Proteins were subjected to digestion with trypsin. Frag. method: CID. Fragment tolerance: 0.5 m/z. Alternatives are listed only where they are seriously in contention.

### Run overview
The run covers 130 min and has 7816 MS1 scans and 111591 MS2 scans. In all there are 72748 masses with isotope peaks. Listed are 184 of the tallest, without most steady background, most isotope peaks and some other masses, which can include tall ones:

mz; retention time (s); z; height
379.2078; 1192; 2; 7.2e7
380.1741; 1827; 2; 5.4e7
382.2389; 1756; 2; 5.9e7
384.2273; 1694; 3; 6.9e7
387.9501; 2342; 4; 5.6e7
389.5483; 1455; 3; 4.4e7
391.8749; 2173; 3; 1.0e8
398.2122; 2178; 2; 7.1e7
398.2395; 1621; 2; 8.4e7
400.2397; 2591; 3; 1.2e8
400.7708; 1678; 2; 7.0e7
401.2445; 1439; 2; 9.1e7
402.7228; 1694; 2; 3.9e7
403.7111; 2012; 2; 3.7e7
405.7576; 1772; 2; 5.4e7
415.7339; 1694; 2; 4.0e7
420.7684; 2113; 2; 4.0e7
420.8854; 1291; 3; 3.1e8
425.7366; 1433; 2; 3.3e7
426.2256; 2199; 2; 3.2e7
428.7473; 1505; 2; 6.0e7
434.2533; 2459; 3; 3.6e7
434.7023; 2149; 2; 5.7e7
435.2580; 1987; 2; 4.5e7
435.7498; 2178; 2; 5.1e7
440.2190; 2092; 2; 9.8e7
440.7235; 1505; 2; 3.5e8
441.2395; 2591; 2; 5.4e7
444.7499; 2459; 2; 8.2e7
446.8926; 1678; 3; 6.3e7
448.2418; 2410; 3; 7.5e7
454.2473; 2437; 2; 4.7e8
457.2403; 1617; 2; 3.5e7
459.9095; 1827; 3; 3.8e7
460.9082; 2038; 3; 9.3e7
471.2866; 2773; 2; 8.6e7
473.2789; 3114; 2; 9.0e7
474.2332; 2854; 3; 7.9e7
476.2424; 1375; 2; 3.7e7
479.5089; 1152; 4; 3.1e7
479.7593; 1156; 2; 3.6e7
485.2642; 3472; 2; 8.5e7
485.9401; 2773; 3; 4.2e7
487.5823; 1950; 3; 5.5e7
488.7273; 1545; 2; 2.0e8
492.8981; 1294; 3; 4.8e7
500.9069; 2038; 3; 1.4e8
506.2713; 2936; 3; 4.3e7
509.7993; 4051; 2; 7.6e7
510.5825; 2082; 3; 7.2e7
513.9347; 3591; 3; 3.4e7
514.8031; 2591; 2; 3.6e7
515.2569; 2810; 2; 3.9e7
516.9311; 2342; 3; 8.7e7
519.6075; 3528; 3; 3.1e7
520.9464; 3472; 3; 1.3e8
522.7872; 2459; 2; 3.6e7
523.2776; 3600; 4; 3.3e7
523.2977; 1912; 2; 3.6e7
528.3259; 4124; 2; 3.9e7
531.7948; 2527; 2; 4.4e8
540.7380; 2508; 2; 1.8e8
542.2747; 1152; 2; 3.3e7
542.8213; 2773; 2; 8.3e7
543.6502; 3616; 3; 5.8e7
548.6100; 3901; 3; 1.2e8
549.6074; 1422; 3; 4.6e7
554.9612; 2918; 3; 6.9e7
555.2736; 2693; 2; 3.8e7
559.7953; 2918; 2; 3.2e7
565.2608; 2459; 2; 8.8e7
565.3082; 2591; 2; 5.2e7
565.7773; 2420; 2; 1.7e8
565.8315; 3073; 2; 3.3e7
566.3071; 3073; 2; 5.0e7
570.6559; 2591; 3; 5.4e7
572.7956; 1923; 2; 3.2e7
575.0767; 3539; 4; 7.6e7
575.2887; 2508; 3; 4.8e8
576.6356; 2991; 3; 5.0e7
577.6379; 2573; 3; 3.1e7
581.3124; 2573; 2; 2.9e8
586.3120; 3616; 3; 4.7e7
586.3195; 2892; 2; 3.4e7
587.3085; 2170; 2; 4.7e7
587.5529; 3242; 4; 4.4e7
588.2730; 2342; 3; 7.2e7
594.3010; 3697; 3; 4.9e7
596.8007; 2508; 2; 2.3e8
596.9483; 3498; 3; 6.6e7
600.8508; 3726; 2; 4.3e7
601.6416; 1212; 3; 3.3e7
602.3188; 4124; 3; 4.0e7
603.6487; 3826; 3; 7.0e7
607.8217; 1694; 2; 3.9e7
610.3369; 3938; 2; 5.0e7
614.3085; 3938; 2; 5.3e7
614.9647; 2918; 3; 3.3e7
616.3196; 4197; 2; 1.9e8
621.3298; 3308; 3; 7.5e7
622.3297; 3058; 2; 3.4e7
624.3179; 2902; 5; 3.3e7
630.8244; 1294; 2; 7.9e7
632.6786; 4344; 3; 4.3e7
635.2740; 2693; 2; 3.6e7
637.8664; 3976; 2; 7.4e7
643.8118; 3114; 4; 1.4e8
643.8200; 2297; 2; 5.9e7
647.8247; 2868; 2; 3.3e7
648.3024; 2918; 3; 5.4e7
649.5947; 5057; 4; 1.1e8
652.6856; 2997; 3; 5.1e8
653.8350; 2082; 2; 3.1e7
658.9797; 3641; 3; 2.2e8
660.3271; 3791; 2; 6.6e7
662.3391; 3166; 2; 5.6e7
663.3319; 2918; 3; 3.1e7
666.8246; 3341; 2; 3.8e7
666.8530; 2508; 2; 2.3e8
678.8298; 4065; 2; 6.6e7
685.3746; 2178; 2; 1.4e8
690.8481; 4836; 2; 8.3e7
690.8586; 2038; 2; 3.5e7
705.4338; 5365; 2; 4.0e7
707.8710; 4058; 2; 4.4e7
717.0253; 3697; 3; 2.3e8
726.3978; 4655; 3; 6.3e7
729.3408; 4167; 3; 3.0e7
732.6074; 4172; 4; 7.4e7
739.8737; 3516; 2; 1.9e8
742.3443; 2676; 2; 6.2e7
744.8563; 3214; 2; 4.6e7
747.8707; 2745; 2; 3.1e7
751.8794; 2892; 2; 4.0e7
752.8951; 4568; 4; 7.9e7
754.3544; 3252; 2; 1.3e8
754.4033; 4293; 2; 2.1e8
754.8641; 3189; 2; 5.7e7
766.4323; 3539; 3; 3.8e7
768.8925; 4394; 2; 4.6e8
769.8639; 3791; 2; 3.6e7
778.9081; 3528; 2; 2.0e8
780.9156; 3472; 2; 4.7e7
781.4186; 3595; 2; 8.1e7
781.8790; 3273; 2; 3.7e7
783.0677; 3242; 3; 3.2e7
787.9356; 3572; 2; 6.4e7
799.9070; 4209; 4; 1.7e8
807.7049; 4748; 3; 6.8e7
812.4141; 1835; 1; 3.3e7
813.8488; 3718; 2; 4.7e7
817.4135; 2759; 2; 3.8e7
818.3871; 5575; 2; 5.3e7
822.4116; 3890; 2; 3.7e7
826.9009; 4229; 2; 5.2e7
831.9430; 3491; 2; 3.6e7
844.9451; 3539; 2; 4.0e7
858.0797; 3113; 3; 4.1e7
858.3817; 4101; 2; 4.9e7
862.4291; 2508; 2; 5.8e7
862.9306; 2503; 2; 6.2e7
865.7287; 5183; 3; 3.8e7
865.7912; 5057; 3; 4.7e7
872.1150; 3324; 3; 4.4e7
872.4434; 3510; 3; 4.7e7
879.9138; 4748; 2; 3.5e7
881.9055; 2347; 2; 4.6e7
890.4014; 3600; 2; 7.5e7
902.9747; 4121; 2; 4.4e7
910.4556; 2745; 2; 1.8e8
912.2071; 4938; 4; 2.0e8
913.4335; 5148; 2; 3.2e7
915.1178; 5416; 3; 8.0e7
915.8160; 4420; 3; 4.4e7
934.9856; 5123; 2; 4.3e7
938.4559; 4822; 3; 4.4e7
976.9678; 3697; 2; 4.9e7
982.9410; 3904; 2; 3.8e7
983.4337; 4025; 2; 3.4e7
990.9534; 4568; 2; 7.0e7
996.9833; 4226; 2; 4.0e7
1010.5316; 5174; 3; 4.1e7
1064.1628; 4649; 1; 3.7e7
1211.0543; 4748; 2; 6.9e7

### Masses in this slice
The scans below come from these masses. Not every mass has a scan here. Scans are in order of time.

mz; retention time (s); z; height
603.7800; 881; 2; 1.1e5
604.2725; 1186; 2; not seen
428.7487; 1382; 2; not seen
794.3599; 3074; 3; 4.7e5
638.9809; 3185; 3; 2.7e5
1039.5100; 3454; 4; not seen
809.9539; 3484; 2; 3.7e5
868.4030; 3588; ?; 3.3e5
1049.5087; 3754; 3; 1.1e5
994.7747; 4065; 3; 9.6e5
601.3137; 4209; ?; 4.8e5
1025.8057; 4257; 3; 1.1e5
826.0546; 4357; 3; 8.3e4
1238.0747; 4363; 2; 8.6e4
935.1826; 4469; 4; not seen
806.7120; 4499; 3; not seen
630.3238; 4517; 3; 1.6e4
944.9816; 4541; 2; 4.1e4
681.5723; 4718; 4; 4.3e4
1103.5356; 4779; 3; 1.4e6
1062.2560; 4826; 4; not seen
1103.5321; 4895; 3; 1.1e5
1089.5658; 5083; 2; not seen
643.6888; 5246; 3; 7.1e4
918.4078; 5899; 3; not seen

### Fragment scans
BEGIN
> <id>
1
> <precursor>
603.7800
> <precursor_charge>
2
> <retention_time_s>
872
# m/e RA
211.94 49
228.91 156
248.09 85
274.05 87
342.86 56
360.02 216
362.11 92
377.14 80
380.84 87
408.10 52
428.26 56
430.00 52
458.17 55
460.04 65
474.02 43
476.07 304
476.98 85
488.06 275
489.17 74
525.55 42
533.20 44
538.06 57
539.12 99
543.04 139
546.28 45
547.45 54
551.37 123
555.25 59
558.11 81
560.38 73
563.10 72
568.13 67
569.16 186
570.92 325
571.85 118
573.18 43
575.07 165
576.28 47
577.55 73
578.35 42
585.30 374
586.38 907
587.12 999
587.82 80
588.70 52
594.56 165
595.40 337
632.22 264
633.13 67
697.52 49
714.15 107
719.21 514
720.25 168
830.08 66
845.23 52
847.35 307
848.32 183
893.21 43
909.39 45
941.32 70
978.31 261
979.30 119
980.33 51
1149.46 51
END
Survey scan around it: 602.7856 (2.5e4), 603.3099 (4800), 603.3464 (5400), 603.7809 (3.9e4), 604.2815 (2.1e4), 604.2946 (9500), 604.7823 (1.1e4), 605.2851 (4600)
Top hit: NNMQSGVNNTK 99%
Interpreted peaks: y2 248.09 | y3 362.11 | y4 476.07 | y6 632.22 | y7 719.21 | y8 847.35 | y9 978.31 | b2 228.91 | b3 360.02 | b4 488.06 | b5 575.07 | b8 845.23 | y4-H2O 458.17 | b2-NH3 211.94 | b3-NH3 342.86 | b7-NH3 714.15 | b9-H2O 941.32 | a4 460.04 | b5-NH3 or y5-NH3 558.11 | parent-H2O++ 594.56 | y4 isotope 476.98 | b4 isotope 489.17 | y6 isotope 633.13 | y7 isotope 720.25 | y8 isotope 848.32 | y9 isotope 979.30

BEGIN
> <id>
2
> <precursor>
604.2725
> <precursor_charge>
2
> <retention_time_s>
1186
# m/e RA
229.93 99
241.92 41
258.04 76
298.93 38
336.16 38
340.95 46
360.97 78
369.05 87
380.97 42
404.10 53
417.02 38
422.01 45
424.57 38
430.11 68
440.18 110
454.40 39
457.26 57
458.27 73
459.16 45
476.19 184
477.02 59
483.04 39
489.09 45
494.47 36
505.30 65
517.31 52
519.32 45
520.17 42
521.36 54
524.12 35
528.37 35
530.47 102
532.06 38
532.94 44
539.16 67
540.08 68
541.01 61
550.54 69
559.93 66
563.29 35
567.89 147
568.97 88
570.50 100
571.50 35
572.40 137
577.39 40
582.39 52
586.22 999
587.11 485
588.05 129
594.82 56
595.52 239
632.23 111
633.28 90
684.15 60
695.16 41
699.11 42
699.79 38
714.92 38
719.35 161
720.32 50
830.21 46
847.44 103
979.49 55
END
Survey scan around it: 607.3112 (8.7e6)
Compared with scan 1, this peptide measures about 0.99 Da heavier. Recurring here: that scan's y4, y6, y7 and y8.
Top hit: NN[+0.9840]MQSGVNNTK 55%; or N[+0.9840]NMQSGVNNTK 40%
Interpreted peaks (first sequence): y4 476.19 | y6 632.23 | y7 719.35 | y8 847.44 | b2 229.93 | b3 360.97 | b4 489.09 | y4-H2O 458.27 | parent-H2O++ 595.52 | y4 isotope 477.02 | y7 isotope 720.32

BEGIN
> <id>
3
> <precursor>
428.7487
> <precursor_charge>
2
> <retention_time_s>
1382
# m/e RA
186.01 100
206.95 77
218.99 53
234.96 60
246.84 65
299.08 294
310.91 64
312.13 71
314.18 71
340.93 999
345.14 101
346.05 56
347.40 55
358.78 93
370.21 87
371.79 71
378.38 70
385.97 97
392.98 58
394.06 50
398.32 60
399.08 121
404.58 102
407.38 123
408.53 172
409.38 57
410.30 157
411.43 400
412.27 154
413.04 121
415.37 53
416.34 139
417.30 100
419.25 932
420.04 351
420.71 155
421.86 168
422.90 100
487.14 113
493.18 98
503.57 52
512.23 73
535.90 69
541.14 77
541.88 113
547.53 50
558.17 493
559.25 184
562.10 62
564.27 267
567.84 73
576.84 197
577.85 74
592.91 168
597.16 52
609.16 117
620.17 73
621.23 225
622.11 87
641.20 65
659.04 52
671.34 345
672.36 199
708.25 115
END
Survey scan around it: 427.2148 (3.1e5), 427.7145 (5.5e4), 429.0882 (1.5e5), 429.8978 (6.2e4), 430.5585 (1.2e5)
Top hit: NALAAATPK 99%
Interpreted peaks: y3 345.14 | y4 416.34 | y5 487.14 | y6 558.17 | y7 671.34 | b2 186.01 | b3 299.08 | b4 370.21 | b6 512.23 | y4-H2O 398.32 | parent-H2O++ 419.25 | y6 isotope 559.25 | y7 isotope 672.36

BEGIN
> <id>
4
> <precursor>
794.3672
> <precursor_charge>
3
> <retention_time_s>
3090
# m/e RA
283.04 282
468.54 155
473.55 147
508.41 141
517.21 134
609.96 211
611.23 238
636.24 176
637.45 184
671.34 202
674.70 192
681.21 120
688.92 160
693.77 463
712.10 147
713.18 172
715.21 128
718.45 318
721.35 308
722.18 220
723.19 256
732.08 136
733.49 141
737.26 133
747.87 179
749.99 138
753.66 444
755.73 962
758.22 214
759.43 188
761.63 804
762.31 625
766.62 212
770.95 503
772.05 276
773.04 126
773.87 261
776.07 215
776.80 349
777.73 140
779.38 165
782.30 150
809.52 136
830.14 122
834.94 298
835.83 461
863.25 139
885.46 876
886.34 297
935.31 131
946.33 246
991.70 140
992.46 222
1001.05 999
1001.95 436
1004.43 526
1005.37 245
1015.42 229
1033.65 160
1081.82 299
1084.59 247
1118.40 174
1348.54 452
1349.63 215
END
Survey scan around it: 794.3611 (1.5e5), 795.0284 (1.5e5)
Top hit: RGS[+79.9663]PAFLHSPSC[+57.0215]PAIISC[+57.0215]SEK 85%
Interpreted peaks: y6 723.19 | y9 1004.43 | y12 1348.54 | y12++ 674.70 | y13++ 718.45 | y18++ 1001.05 | y19++ 1084.59 | b8 946.33 | b8++ 473.55 | b15++ 830.14 | b20++ 1118.40 | b3-H3PO4 283.04 | b9-H3PO4 935.31 | b9-H2O 1015.42 | b13-H3PO4++ 688.92 | b9++ or b10-H3PO4++ 517.21 | parent-H3PO4+++ 761.63 | y9 isotope 1005.37 | y12 isotope 1349.63

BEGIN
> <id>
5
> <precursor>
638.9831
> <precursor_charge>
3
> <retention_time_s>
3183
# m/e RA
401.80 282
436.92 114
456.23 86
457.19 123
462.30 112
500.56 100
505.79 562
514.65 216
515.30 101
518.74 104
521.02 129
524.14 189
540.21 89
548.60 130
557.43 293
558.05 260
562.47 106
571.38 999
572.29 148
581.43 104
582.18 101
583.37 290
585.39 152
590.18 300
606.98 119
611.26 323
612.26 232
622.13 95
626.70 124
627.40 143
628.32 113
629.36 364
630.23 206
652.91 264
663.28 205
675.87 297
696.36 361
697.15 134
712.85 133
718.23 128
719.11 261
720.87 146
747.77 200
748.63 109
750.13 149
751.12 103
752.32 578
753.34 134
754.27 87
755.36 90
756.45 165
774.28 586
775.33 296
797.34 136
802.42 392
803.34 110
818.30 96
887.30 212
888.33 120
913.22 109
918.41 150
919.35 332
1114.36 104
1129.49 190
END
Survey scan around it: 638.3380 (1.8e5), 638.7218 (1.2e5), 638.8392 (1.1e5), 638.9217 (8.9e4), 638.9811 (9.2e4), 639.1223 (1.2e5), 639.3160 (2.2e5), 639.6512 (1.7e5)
Top hit: RNQENISSVLYSDSFR 90%
Interpreted peaks: y4 524.14 | y5 611.26 | y6 774.28 | y7 887.30 | b6 755.36 | b9++ 514.65 | b10++ 571.38 | b11++ 652.91 | b12++ 696.36 | b14++ 797.34 | b9-H2O++ 505.79 | y6 isotope 775.33 | y7 isotope 888.33

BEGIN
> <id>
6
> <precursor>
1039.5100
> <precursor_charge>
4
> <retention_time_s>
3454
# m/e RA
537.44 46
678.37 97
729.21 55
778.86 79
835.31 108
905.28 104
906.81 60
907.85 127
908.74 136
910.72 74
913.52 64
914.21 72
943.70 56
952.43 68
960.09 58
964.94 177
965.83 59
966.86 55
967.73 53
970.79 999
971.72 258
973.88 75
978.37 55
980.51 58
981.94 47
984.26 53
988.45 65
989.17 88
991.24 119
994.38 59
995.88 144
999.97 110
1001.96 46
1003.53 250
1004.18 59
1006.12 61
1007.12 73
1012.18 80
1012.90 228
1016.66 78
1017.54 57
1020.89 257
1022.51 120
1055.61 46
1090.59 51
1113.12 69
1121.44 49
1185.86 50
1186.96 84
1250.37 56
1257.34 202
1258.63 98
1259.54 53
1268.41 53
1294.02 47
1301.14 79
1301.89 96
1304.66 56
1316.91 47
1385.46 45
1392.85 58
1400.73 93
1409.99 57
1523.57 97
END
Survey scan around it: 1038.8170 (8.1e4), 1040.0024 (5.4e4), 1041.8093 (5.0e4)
Top hit: YILKDDILHDETVTQEDQGQGLEEKPVGEEDSQQLR 90%
Interpreted peaks: y18++ 999.97 | y20++ 1121.44 | y25++ 1400.73 | b11++ 678.37 | y18-H2O++ 991.24

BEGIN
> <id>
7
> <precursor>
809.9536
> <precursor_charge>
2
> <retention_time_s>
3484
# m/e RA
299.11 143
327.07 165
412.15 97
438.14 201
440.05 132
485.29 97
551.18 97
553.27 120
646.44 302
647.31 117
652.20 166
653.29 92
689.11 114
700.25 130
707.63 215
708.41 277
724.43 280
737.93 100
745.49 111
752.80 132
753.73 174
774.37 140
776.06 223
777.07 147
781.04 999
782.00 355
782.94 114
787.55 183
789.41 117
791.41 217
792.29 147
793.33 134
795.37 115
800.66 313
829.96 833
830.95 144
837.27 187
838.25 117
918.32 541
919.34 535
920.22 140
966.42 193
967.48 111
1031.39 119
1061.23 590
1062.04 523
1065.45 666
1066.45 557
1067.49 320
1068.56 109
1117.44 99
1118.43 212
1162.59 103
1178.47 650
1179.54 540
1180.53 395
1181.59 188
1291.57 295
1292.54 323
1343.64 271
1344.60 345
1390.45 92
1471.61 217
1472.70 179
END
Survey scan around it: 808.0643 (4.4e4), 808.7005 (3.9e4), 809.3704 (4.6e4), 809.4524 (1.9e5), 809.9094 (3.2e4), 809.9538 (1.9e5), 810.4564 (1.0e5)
Top hit: IGGVILFHETLYEK 90%
Interpreted peaks: y5 653.29 | y7 919.34 | y8 1066.45 | y9 1179.54 | y10 1292.54 | b4 327.07 | b5 440.05 | b6 553.27 | b7 700.25 | b8 837.27 | b9 966.42 | b12 1343.64 | b11-H2O 1162.59 | a4 299.11 | a5 412.15 | parent-H2O++ 800.66 | b8 isotope 838.25 | y7 isotope 920.22 | b9 isotope 967.48

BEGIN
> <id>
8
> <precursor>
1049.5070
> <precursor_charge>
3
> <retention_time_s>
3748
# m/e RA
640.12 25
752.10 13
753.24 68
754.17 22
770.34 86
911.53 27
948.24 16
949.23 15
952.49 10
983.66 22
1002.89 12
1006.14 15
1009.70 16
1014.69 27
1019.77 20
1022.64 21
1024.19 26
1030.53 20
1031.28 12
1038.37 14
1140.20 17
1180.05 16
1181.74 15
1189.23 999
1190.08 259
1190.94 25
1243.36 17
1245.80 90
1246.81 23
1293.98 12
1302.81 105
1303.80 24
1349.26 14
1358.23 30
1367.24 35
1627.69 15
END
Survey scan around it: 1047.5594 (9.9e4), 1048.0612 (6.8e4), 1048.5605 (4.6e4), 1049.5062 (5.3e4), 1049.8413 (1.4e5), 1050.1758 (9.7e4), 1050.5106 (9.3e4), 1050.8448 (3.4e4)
Top hit: GDELQNIPGEQVTEEQFTDEQGNIVTKK 60%
Interpreted peaks: y17++ 983.66 | y21++ 1189.23 | y22++ 1245.80 | y23++ 1302.81 | y24+++ 911.53 | y27+++ 1030.53 | b7 770.34 | b6-NH3 640.12 | b7-NH3 753.24 | b7-NH3 isotope 754.17

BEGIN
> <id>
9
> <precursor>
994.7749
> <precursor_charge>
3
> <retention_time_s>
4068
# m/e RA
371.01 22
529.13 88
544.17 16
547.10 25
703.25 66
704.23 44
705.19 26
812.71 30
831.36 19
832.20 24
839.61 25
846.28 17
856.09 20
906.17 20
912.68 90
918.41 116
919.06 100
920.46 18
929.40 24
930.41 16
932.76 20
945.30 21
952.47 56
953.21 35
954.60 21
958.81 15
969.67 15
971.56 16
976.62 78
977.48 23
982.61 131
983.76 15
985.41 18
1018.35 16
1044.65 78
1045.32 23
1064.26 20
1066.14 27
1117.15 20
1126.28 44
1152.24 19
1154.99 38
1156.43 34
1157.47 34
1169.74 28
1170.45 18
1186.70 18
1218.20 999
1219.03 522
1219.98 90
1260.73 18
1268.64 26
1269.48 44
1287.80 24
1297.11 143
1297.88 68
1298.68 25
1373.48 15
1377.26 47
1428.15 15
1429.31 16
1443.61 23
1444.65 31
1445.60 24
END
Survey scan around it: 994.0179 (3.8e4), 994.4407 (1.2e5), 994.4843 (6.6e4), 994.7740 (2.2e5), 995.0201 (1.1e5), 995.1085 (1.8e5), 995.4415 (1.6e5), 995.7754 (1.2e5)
Top hit: EVC[+57.0215]GTPSYLAPEIIQC[+57.0215]SMDDGHPGYGK picked at isotope +1 90%
Interpreted peaks: y9 945.30 | y15++ 839.61 | y17++ 952.47 | y19++ 1044.65 | y20++ 1126.28 | y21++ 1169.74 | y22++ 1218.20 | y23++ 1268.64 | y24++ 1297.11 | y25++ 1377.26 | y25+++ 918.41 | b5 547.10 | y25-H2O+++ 912.68 | b5-H2O 529.13 | b11-H2O 1157.47

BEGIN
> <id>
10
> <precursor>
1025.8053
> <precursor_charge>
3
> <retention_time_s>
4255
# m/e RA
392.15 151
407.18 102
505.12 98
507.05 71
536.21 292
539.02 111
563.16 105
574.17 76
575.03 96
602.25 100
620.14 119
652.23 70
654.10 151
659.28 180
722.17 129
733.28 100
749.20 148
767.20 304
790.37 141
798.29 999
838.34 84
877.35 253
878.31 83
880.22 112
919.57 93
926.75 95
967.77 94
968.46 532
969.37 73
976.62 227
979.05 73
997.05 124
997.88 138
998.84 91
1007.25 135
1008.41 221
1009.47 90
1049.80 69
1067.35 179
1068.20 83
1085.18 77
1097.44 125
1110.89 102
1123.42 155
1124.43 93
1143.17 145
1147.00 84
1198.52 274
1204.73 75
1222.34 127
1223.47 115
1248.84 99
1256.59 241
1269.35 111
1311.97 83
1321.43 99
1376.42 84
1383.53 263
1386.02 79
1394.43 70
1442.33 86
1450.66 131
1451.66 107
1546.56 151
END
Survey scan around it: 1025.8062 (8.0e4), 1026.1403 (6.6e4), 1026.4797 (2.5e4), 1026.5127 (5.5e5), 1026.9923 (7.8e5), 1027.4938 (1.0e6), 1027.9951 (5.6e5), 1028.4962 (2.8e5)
Top hit: LKEAQNTC[+57.0215]AMLTTFNEVDMSNIQEMR picked at isotope +1 85%
Interpreted peaks: y4 563.16 | y6 790.37 | y7 877.35 | y8 1008.41 | y9 1123.42 | y12++ 733.28 | b10++ 574.17 | b16++ 926.75 | b17++ 976.62 | b20++ 1143.17 | b22++ 1256.59 | b25++ 1450.66 | y5-NH3 659.28 | y13-H2O++ or y13-NH3++ 798.29 | y7 isotope 878.31 | y8 isotope 1009.47 | y9 isotope 1124.43

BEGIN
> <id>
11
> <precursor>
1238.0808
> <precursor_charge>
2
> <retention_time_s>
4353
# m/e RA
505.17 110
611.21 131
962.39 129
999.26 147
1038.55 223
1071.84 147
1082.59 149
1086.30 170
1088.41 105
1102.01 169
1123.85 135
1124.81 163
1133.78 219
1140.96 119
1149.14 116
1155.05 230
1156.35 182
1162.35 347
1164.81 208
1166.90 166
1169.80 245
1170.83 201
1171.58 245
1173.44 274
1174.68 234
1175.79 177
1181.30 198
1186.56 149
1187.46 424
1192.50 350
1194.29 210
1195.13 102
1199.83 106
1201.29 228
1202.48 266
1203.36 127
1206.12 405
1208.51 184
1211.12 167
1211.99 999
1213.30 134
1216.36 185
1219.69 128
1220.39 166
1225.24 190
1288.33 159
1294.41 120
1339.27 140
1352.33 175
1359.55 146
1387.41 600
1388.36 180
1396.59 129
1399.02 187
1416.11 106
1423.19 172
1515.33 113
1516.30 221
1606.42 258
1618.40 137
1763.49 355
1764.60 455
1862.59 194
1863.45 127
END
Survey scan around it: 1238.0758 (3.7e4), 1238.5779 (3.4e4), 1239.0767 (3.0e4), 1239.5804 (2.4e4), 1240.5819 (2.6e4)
Top hit: NNVATLVFTQVDSSDSGEYIC[+57.0215]R 99%
Interpreted peaks: y4 611.21 | y8 999.26 | y9 1086.30 | y10 1173.44 | y11 1288.33 | y12 1387.41 | y13 1515.33 | y15 1763.49 | y16 1862.59 | y20++ 1123.85 | b10 1088.41 | b11 1187.46 | y10-NH3 1156.35 | y12 isotope 1388.36 | y15 isotope 1764.60 | y16 isotope 1863.45

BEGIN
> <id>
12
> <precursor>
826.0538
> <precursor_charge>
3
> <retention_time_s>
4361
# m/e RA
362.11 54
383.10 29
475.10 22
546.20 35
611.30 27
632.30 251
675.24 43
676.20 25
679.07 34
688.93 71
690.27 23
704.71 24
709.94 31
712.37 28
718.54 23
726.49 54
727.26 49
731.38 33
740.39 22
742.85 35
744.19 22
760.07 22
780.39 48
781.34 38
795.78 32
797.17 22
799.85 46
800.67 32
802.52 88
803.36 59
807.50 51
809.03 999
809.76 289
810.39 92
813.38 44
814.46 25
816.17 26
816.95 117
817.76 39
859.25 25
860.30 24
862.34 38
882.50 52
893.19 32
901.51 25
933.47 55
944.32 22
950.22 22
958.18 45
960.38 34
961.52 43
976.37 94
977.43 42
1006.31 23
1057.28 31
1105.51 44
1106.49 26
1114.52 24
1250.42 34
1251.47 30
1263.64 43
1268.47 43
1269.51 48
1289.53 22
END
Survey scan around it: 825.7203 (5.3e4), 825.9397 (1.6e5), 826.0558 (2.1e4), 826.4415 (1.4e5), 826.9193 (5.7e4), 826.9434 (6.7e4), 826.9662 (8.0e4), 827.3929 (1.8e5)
Top hit: unknown

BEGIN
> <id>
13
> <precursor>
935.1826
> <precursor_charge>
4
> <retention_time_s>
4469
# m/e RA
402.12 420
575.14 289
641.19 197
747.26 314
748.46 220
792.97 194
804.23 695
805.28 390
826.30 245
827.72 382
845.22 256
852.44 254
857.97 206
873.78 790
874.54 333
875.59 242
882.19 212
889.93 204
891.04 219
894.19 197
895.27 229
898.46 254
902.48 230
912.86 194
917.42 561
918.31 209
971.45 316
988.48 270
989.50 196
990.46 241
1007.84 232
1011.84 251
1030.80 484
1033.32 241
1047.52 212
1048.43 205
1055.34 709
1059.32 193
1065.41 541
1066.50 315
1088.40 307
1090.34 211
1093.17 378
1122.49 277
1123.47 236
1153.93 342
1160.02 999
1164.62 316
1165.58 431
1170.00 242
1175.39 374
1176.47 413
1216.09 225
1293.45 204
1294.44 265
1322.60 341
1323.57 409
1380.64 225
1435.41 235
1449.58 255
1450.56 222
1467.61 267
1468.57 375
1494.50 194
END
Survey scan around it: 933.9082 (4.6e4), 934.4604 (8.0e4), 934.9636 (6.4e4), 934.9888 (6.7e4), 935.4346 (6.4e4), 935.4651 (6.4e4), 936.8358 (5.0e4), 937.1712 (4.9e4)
Top hit: FIEALGHTWHDTC[+57.0215]FIC[+57.0215]AVC[+57.0215]HVN[+0.9840]LEGQPFYSK 35%; or FIEALGHTWHDTC[+57.0215]FIC[+57.0215]AVC[+57.0215]HVNLEGQPFYSK picked at isotope +1 35%; or FIEALGHTWHDTC[+57.0215]FIC[+57.0215]AVC[+57.0215]HVNLEGQ[+0.9840]PFYSK 20%
Interpreted peaks (first sequence): y5 641.19 | y7 826.30 | y17++ 1011.84 | y19++ 1165.58 | y20++ 1216.09 | y22+++ 895.27 | y23++ 1435.41 | y27+++ 1093.17 | b9 1055.34 | b17++ 1030.80 | b22+++ 891.04 | b24+++ 971.45 | b26+++ 1033.32 | a12 1380.64 | b21+++ or b8-NH3 852.44 | b19++ or y29+++ 1160.02

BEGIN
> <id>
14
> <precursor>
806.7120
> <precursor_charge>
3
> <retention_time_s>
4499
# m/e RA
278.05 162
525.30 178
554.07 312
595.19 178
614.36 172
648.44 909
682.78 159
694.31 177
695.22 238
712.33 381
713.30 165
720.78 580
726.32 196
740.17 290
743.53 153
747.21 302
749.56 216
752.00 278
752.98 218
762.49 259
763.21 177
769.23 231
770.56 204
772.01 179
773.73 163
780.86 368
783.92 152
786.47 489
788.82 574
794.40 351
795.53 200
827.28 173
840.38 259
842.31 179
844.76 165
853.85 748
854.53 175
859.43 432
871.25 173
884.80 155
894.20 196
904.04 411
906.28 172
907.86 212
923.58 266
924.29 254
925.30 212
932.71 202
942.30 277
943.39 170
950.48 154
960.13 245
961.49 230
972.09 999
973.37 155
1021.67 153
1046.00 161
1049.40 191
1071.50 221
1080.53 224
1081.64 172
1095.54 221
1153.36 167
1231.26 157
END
Against scan 11, this peptide measures about 57.03 Da lighter. Shifted by that mass, divided by the ion's charge: scan 11's y4 to 554.07, y8 to 942.30, y11 to 1231.26, y20++ to 1095.54.
Top hit: NNVATLVFTQVDSSDSGEYICR 99%
Interpreted peaks: y2 278.05 | y4 554.07 | y6 740.17 | y7 827.28 | y8 942.30 | y11 1231.26 | y15++ 853.85 | y19++ 1046.00 | y20++ 1095.54 | b7 712.33 | b8 859.43 | b6-H2O 595.19 | b7-H2O 694.31 | b8-NH3 842.31 | b13++ or b7-NH3 695.22 | b10-NH3 or b20++ 1071.50 | b7 isotope 713.30

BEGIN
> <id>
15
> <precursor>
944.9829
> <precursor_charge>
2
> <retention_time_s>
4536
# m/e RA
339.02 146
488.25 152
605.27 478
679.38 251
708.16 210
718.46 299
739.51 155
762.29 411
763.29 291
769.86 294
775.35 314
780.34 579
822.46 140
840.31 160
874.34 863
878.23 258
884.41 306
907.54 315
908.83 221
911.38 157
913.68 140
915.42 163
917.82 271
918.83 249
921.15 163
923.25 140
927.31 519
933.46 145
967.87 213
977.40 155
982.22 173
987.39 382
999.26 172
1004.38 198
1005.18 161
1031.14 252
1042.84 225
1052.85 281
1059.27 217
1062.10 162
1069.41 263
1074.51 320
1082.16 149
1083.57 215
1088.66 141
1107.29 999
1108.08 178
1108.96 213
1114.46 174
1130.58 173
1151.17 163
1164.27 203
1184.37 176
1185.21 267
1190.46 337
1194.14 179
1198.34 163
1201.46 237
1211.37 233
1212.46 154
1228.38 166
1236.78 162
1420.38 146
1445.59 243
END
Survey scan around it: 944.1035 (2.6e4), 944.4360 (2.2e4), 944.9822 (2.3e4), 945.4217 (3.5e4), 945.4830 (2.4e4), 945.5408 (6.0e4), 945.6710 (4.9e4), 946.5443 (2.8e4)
Top hit: AEINEMTIIVEDSPLSK 90%
Interpreted peaks: y7 775.35 | y8 874.34 | y9 987.39 | y11 1201.46 | b10 1114.46 | b13 1445.59 | y10-NH3 1083.57 | b8-H2O 884.41

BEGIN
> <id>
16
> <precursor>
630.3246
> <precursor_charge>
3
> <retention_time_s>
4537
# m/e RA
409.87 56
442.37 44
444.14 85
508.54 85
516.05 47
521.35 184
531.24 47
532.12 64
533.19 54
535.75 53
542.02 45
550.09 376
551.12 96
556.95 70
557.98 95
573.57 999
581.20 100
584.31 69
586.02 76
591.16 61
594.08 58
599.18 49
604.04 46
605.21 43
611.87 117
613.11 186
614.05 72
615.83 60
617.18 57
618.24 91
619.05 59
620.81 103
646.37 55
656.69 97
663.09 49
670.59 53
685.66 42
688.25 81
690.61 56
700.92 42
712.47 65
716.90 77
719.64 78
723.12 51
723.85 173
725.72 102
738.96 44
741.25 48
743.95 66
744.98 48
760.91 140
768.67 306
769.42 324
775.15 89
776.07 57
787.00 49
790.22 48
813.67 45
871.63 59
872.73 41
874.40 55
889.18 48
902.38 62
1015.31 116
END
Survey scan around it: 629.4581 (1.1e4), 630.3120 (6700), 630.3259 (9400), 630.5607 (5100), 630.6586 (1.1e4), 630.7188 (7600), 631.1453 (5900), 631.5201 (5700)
Top hit: AEINEMTIIVEDSPLSK 90%
Interpreted peaks: y4 444.14 | y5 531.24 | y7 775.15 | y8 874.40 | b6 688.25 | b8 902.38 | b9 1015.31 | b9++ 508.54 | b10++ 557.98 | b11-H2O++ 613.11 | y7 isotope 776.07

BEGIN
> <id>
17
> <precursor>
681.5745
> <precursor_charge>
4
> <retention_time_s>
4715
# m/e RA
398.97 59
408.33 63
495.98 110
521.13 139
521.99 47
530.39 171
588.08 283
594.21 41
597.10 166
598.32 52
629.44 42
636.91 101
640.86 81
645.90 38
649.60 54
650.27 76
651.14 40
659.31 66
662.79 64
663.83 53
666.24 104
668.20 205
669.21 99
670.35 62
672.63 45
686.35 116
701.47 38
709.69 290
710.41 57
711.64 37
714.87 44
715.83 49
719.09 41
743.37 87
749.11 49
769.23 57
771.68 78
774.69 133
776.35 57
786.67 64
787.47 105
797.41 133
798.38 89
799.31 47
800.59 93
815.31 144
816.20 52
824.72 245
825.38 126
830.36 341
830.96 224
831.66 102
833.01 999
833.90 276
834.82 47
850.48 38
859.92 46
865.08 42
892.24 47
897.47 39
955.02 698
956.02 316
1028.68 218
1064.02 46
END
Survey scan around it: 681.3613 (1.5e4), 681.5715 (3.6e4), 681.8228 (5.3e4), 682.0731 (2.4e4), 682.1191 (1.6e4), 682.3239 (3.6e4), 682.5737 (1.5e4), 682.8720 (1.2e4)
Top hit: KAYEDAAEEFHPYIPFFATFDSK 99%
Interpreted peaks: y4 495.98 | y5 597.10 | y6 668.20 | y7 815.31 | y9++ 530.39 | b7 749.11 | b14++ 833.01 | b15+++ 588.08 | b16++ 955.02 | b17++ 1028.68 | b18++ 1064.02 | b18+++ 709.69 | b19+++ 743.37 | b21+++ 830.96 | y6 isotope 669.21 | y7 isotope 816.20

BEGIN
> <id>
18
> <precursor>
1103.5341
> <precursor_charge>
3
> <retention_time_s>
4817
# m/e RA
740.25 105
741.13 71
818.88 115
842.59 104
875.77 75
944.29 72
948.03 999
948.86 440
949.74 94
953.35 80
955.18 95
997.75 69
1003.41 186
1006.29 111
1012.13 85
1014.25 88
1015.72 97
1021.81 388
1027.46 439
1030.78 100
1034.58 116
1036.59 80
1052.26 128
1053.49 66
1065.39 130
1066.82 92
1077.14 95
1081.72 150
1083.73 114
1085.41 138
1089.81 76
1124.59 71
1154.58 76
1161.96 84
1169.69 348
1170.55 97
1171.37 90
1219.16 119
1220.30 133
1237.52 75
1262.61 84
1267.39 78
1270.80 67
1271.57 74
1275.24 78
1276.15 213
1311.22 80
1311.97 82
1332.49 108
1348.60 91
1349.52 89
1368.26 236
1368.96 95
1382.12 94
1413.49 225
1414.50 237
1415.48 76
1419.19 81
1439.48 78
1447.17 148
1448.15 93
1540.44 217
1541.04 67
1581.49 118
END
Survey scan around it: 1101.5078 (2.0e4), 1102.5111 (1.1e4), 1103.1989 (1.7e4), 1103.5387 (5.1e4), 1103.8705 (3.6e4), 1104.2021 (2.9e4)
Top hit: EVWGTNALVEWQPPKDDGNSEITGYFVQK picked at isotope +1 90%
Interpreted peaks: y7 842.59 | y17++ 948.03 | y20++ 1169.69 | y21++ 1219.16 | y23++ 1311.22 | y24++ 1368.26 | y25++ 1419.19 | y26++ 1447.17 | y27++ 1540.44 | y27+++ 1027.46 | b12 1413.49 | b28++ 1581.49 | y10-NH3 1154.58 | b7-H2O 740.25 | b23-H2O++ 1275.24 | y18++ or b18++ 1012.13 | b12 isotope 1414.50

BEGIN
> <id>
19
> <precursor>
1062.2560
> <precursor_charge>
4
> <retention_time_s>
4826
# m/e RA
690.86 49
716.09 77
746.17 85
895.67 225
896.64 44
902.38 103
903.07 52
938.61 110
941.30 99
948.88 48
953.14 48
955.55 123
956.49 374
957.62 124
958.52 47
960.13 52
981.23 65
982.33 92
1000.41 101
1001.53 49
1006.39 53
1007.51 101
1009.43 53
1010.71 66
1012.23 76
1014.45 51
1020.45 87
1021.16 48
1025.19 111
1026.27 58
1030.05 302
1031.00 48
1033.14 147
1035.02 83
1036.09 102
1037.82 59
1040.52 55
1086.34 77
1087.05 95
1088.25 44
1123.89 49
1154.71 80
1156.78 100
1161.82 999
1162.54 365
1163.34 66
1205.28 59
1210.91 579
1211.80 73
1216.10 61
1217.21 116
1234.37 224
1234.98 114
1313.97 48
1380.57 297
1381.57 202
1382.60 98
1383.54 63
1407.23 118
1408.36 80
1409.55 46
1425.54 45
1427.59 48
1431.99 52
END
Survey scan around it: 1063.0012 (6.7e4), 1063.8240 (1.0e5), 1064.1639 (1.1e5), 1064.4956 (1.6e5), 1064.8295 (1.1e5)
Top hit: not identified

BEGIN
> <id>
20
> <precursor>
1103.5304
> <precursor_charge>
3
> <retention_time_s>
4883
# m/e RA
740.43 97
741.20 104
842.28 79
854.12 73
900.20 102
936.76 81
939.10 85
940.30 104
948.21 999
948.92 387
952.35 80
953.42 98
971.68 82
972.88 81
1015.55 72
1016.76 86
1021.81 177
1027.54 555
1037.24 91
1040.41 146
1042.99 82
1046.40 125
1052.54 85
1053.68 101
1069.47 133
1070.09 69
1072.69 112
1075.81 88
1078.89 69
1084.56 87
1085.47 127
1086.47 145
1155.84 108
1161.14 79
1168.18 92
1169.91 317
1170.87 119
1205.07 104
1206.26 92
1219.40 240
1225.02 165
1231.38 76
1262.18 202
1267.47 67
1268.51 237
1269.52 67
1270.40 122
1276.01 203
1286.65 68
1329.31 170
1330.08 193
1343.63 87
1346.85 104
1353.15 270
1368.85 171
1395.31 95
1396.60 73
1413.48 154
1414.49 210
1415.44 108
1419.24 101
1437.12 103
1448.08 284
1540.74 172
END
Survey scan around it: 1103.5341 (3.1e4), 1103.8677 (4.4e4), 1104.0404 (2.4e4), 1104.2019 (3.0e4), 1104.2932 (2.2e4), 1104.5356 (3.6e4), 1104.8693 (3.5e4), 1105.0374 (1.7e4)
Top hit: EVWGTNALVEWQPPKDDGN[+0.9840]SEITGYFVQK 90%
Interpreted peaks: y9 1084.56 | y11 1286.65 | y12 1343.63 | y16++ 900.20 | y17++ 948.21 | y20++ 1169.91 | y24++ 1368.85 | y25++ 1419.24 | y26++ 1448.08 | y27++ 1540.74 | y27+++ 1027.54 | b19++ 1069.47 | y20-H2O++ 1161.14 | b7-H2O 740.43 | b9-NH3 953.42 | b12-NH3 1396.60 | y6 or b7-NH3 741.20 | b11-NH3 or y11-H2O 1268.51

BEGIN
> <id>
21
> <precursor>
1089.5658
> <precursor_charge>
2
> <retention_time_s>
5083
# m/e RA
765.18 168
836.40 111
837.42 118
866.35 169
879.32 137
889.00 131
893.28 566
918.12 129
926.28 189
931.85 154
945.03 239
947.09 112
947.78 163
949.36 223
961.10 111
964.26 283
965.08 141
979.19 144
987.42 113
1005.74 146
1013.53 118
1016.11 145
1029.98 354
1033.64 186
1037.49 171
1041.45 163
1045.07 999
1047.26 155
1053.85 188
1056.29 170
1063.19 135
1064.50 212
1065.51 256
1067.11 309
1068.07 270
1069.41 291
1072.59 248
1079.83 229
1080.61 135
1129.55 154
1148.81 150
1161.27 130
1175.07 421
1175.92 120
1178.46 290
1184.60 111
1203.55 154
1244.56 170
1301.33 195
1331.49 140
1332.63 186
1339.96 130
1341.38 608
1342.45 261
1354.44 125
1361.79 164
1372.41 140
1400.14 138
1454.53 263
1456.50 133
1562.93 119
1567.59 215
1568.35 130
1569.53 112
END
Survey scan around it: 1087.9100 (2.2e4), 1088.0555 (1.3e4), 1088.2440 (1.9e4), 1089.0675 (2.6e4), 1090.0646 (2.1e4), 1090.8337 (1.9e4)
Top hit: IGQPTLLLYVDAGAETMTQR picked at isotope +1 75%
Interpreted peaks: y6 765.18 | y8 893.28 | y9 964.26 | y11 1178.46 | y12 1341.38 | y13 1454.53 | y14 1567.59 | b8 836.40 | parent-H2O++ 1079.83 | y9 isotope 965.08 | y12 isotope 1342.45

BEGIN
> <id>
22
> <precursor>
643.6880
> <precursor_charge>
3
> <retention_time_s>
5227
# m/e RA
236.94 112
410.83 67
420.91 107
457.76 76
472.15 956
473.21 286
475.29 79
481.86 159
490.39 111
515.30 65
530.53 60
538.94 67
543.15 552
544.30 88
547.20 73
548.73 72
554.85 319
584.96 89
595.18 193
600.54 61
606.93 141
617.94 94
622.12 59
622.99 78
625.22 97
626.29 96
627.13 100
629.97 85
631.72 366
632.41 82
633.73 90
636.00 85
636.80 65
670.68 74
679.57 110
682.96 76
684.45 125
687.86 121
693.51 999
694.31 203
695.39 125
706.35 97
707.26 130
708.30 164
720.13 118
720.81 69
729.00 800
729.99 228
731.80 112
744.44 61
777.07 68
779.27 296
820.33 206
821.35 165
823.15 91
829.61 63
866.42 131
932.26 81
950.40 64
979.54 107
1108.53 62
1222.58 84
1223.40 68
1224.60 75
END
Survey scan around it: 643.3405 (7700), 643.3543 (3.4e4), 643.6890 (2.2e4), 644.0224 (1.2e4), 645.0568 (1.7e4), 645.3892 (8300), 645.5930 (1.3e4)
Top hit: LPN[+0.9840]GLVIASLENYAPLSR picked at isotope +1 90%
Interpreted peaks: y4 472.15 | y5 543.15 | y6 706.35 | y7 820.33 | y7++ 410.83 | y8++ 475.29 | b6 595.18 | b7 708.30 | b8 779.27 | b9 866.42 | b10 979.54 | b10++ 490.39 | b11 1108.53 | b11++ 554.85 | b12 1222.58 | b13++ 693.51 | b14++ 729.00 | y8-NH3 932.26 | b13-H2O++ 684.45 | y4 isotope 473.21 | y5 isotope 544.30 | b12 isotope 1223.40

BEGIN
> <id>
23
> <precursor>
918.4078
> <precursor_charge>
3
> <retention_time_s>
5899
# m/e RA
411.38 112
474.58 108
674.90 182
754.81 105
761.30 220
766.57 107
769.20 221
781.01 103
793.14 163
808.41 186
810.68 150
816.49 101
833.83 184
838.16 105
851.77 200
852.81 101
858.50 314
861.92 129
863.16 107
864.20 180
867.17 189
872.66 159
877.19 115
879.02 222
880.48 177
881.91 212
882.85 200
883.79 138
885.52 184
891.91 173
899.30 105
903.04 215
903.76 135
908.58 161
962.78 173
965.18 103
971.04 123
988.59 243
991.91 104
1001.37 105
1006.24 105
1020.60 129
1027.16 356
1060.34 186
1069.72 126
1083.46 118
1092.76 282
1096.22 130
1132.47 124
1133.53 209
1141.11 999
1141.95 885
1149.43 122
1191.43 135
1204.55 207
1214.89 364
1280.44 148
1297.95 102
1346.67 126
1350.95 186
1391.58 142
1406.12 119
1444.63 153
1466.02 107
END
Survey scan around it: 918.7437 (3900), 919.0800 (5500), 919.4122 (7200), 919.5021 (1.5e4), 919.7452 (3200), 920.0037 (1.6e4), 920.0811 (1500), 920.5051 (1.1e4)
Top hit: not identified

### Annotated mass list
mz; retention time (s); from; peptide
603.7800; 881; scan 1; NNMQSGVNNTK
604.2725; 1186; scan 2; NN[+0.9840]MQSGVNNTK (site uncertain)
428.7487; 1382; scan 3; NALAAATPK
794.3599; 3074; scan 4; RGS[+79.9663]PAFLHSPSC[+57.0215]PAIISC[+57.0215]SEK
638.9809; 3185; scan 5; RNQENISSVLYSDSFR
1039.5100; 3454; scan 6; YILKDDILHDETVTQEDQGQGLEEKPVGEEDSQQLR
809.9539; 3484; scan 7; IGGVILFHETLYEK
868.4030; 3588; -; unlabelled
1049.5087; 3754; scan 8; GDELQNIPGEQVTEEQFTDEQGNIVTKK (uncertain)
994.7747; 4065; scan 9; EVC[+57.0215]GTPSYLAPEIIQC[+57.0215]SMDDGHPGYGK picked at isotope +1
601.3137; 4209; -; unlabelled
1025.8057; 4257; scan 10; LKEAQNTC[+57.0215]AMLTTFNEVDMSNIQEMR picked at isotope +1
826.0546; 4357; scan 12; unlabelled
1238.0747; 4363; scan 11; NNVATLVFTQVDSSDSGEYIC[+57.0215]R
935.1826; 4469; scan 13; FIEALGHTWHDTC[+57.0215]FIC[+57.0215]AVC[+57.0215]HVN[+0.9840]LEGQPFYSK (modification uncertain)
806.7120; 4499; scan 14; NNVATLVFTQVDSSDSGEYICR
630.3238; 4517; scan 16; AEINEMTIIVEDSPLSK
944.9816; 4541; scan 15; AEINEMTIIVEDSPLSK
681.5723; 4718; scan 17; KAYEDAAEEFHPYIPFFATFDSK
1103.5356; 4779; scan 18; EVWGTNALVEWQPPKDDGNSEITGYFVQK picked at isotope +1
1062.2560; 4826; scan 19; unlabelled
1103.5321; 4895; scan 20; EVWGTNALVEWQPPKDDGN[+0.9840]SEITGYFVQK
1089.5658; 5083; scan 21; IGQPTLLLYVDAGAETMTQR picked at isotope +1 (uncertain)
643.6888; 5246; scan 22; LPN[+0.9840]GLVIASLENYAPLSR picked at isotope +1
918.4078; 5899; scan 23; unlabelled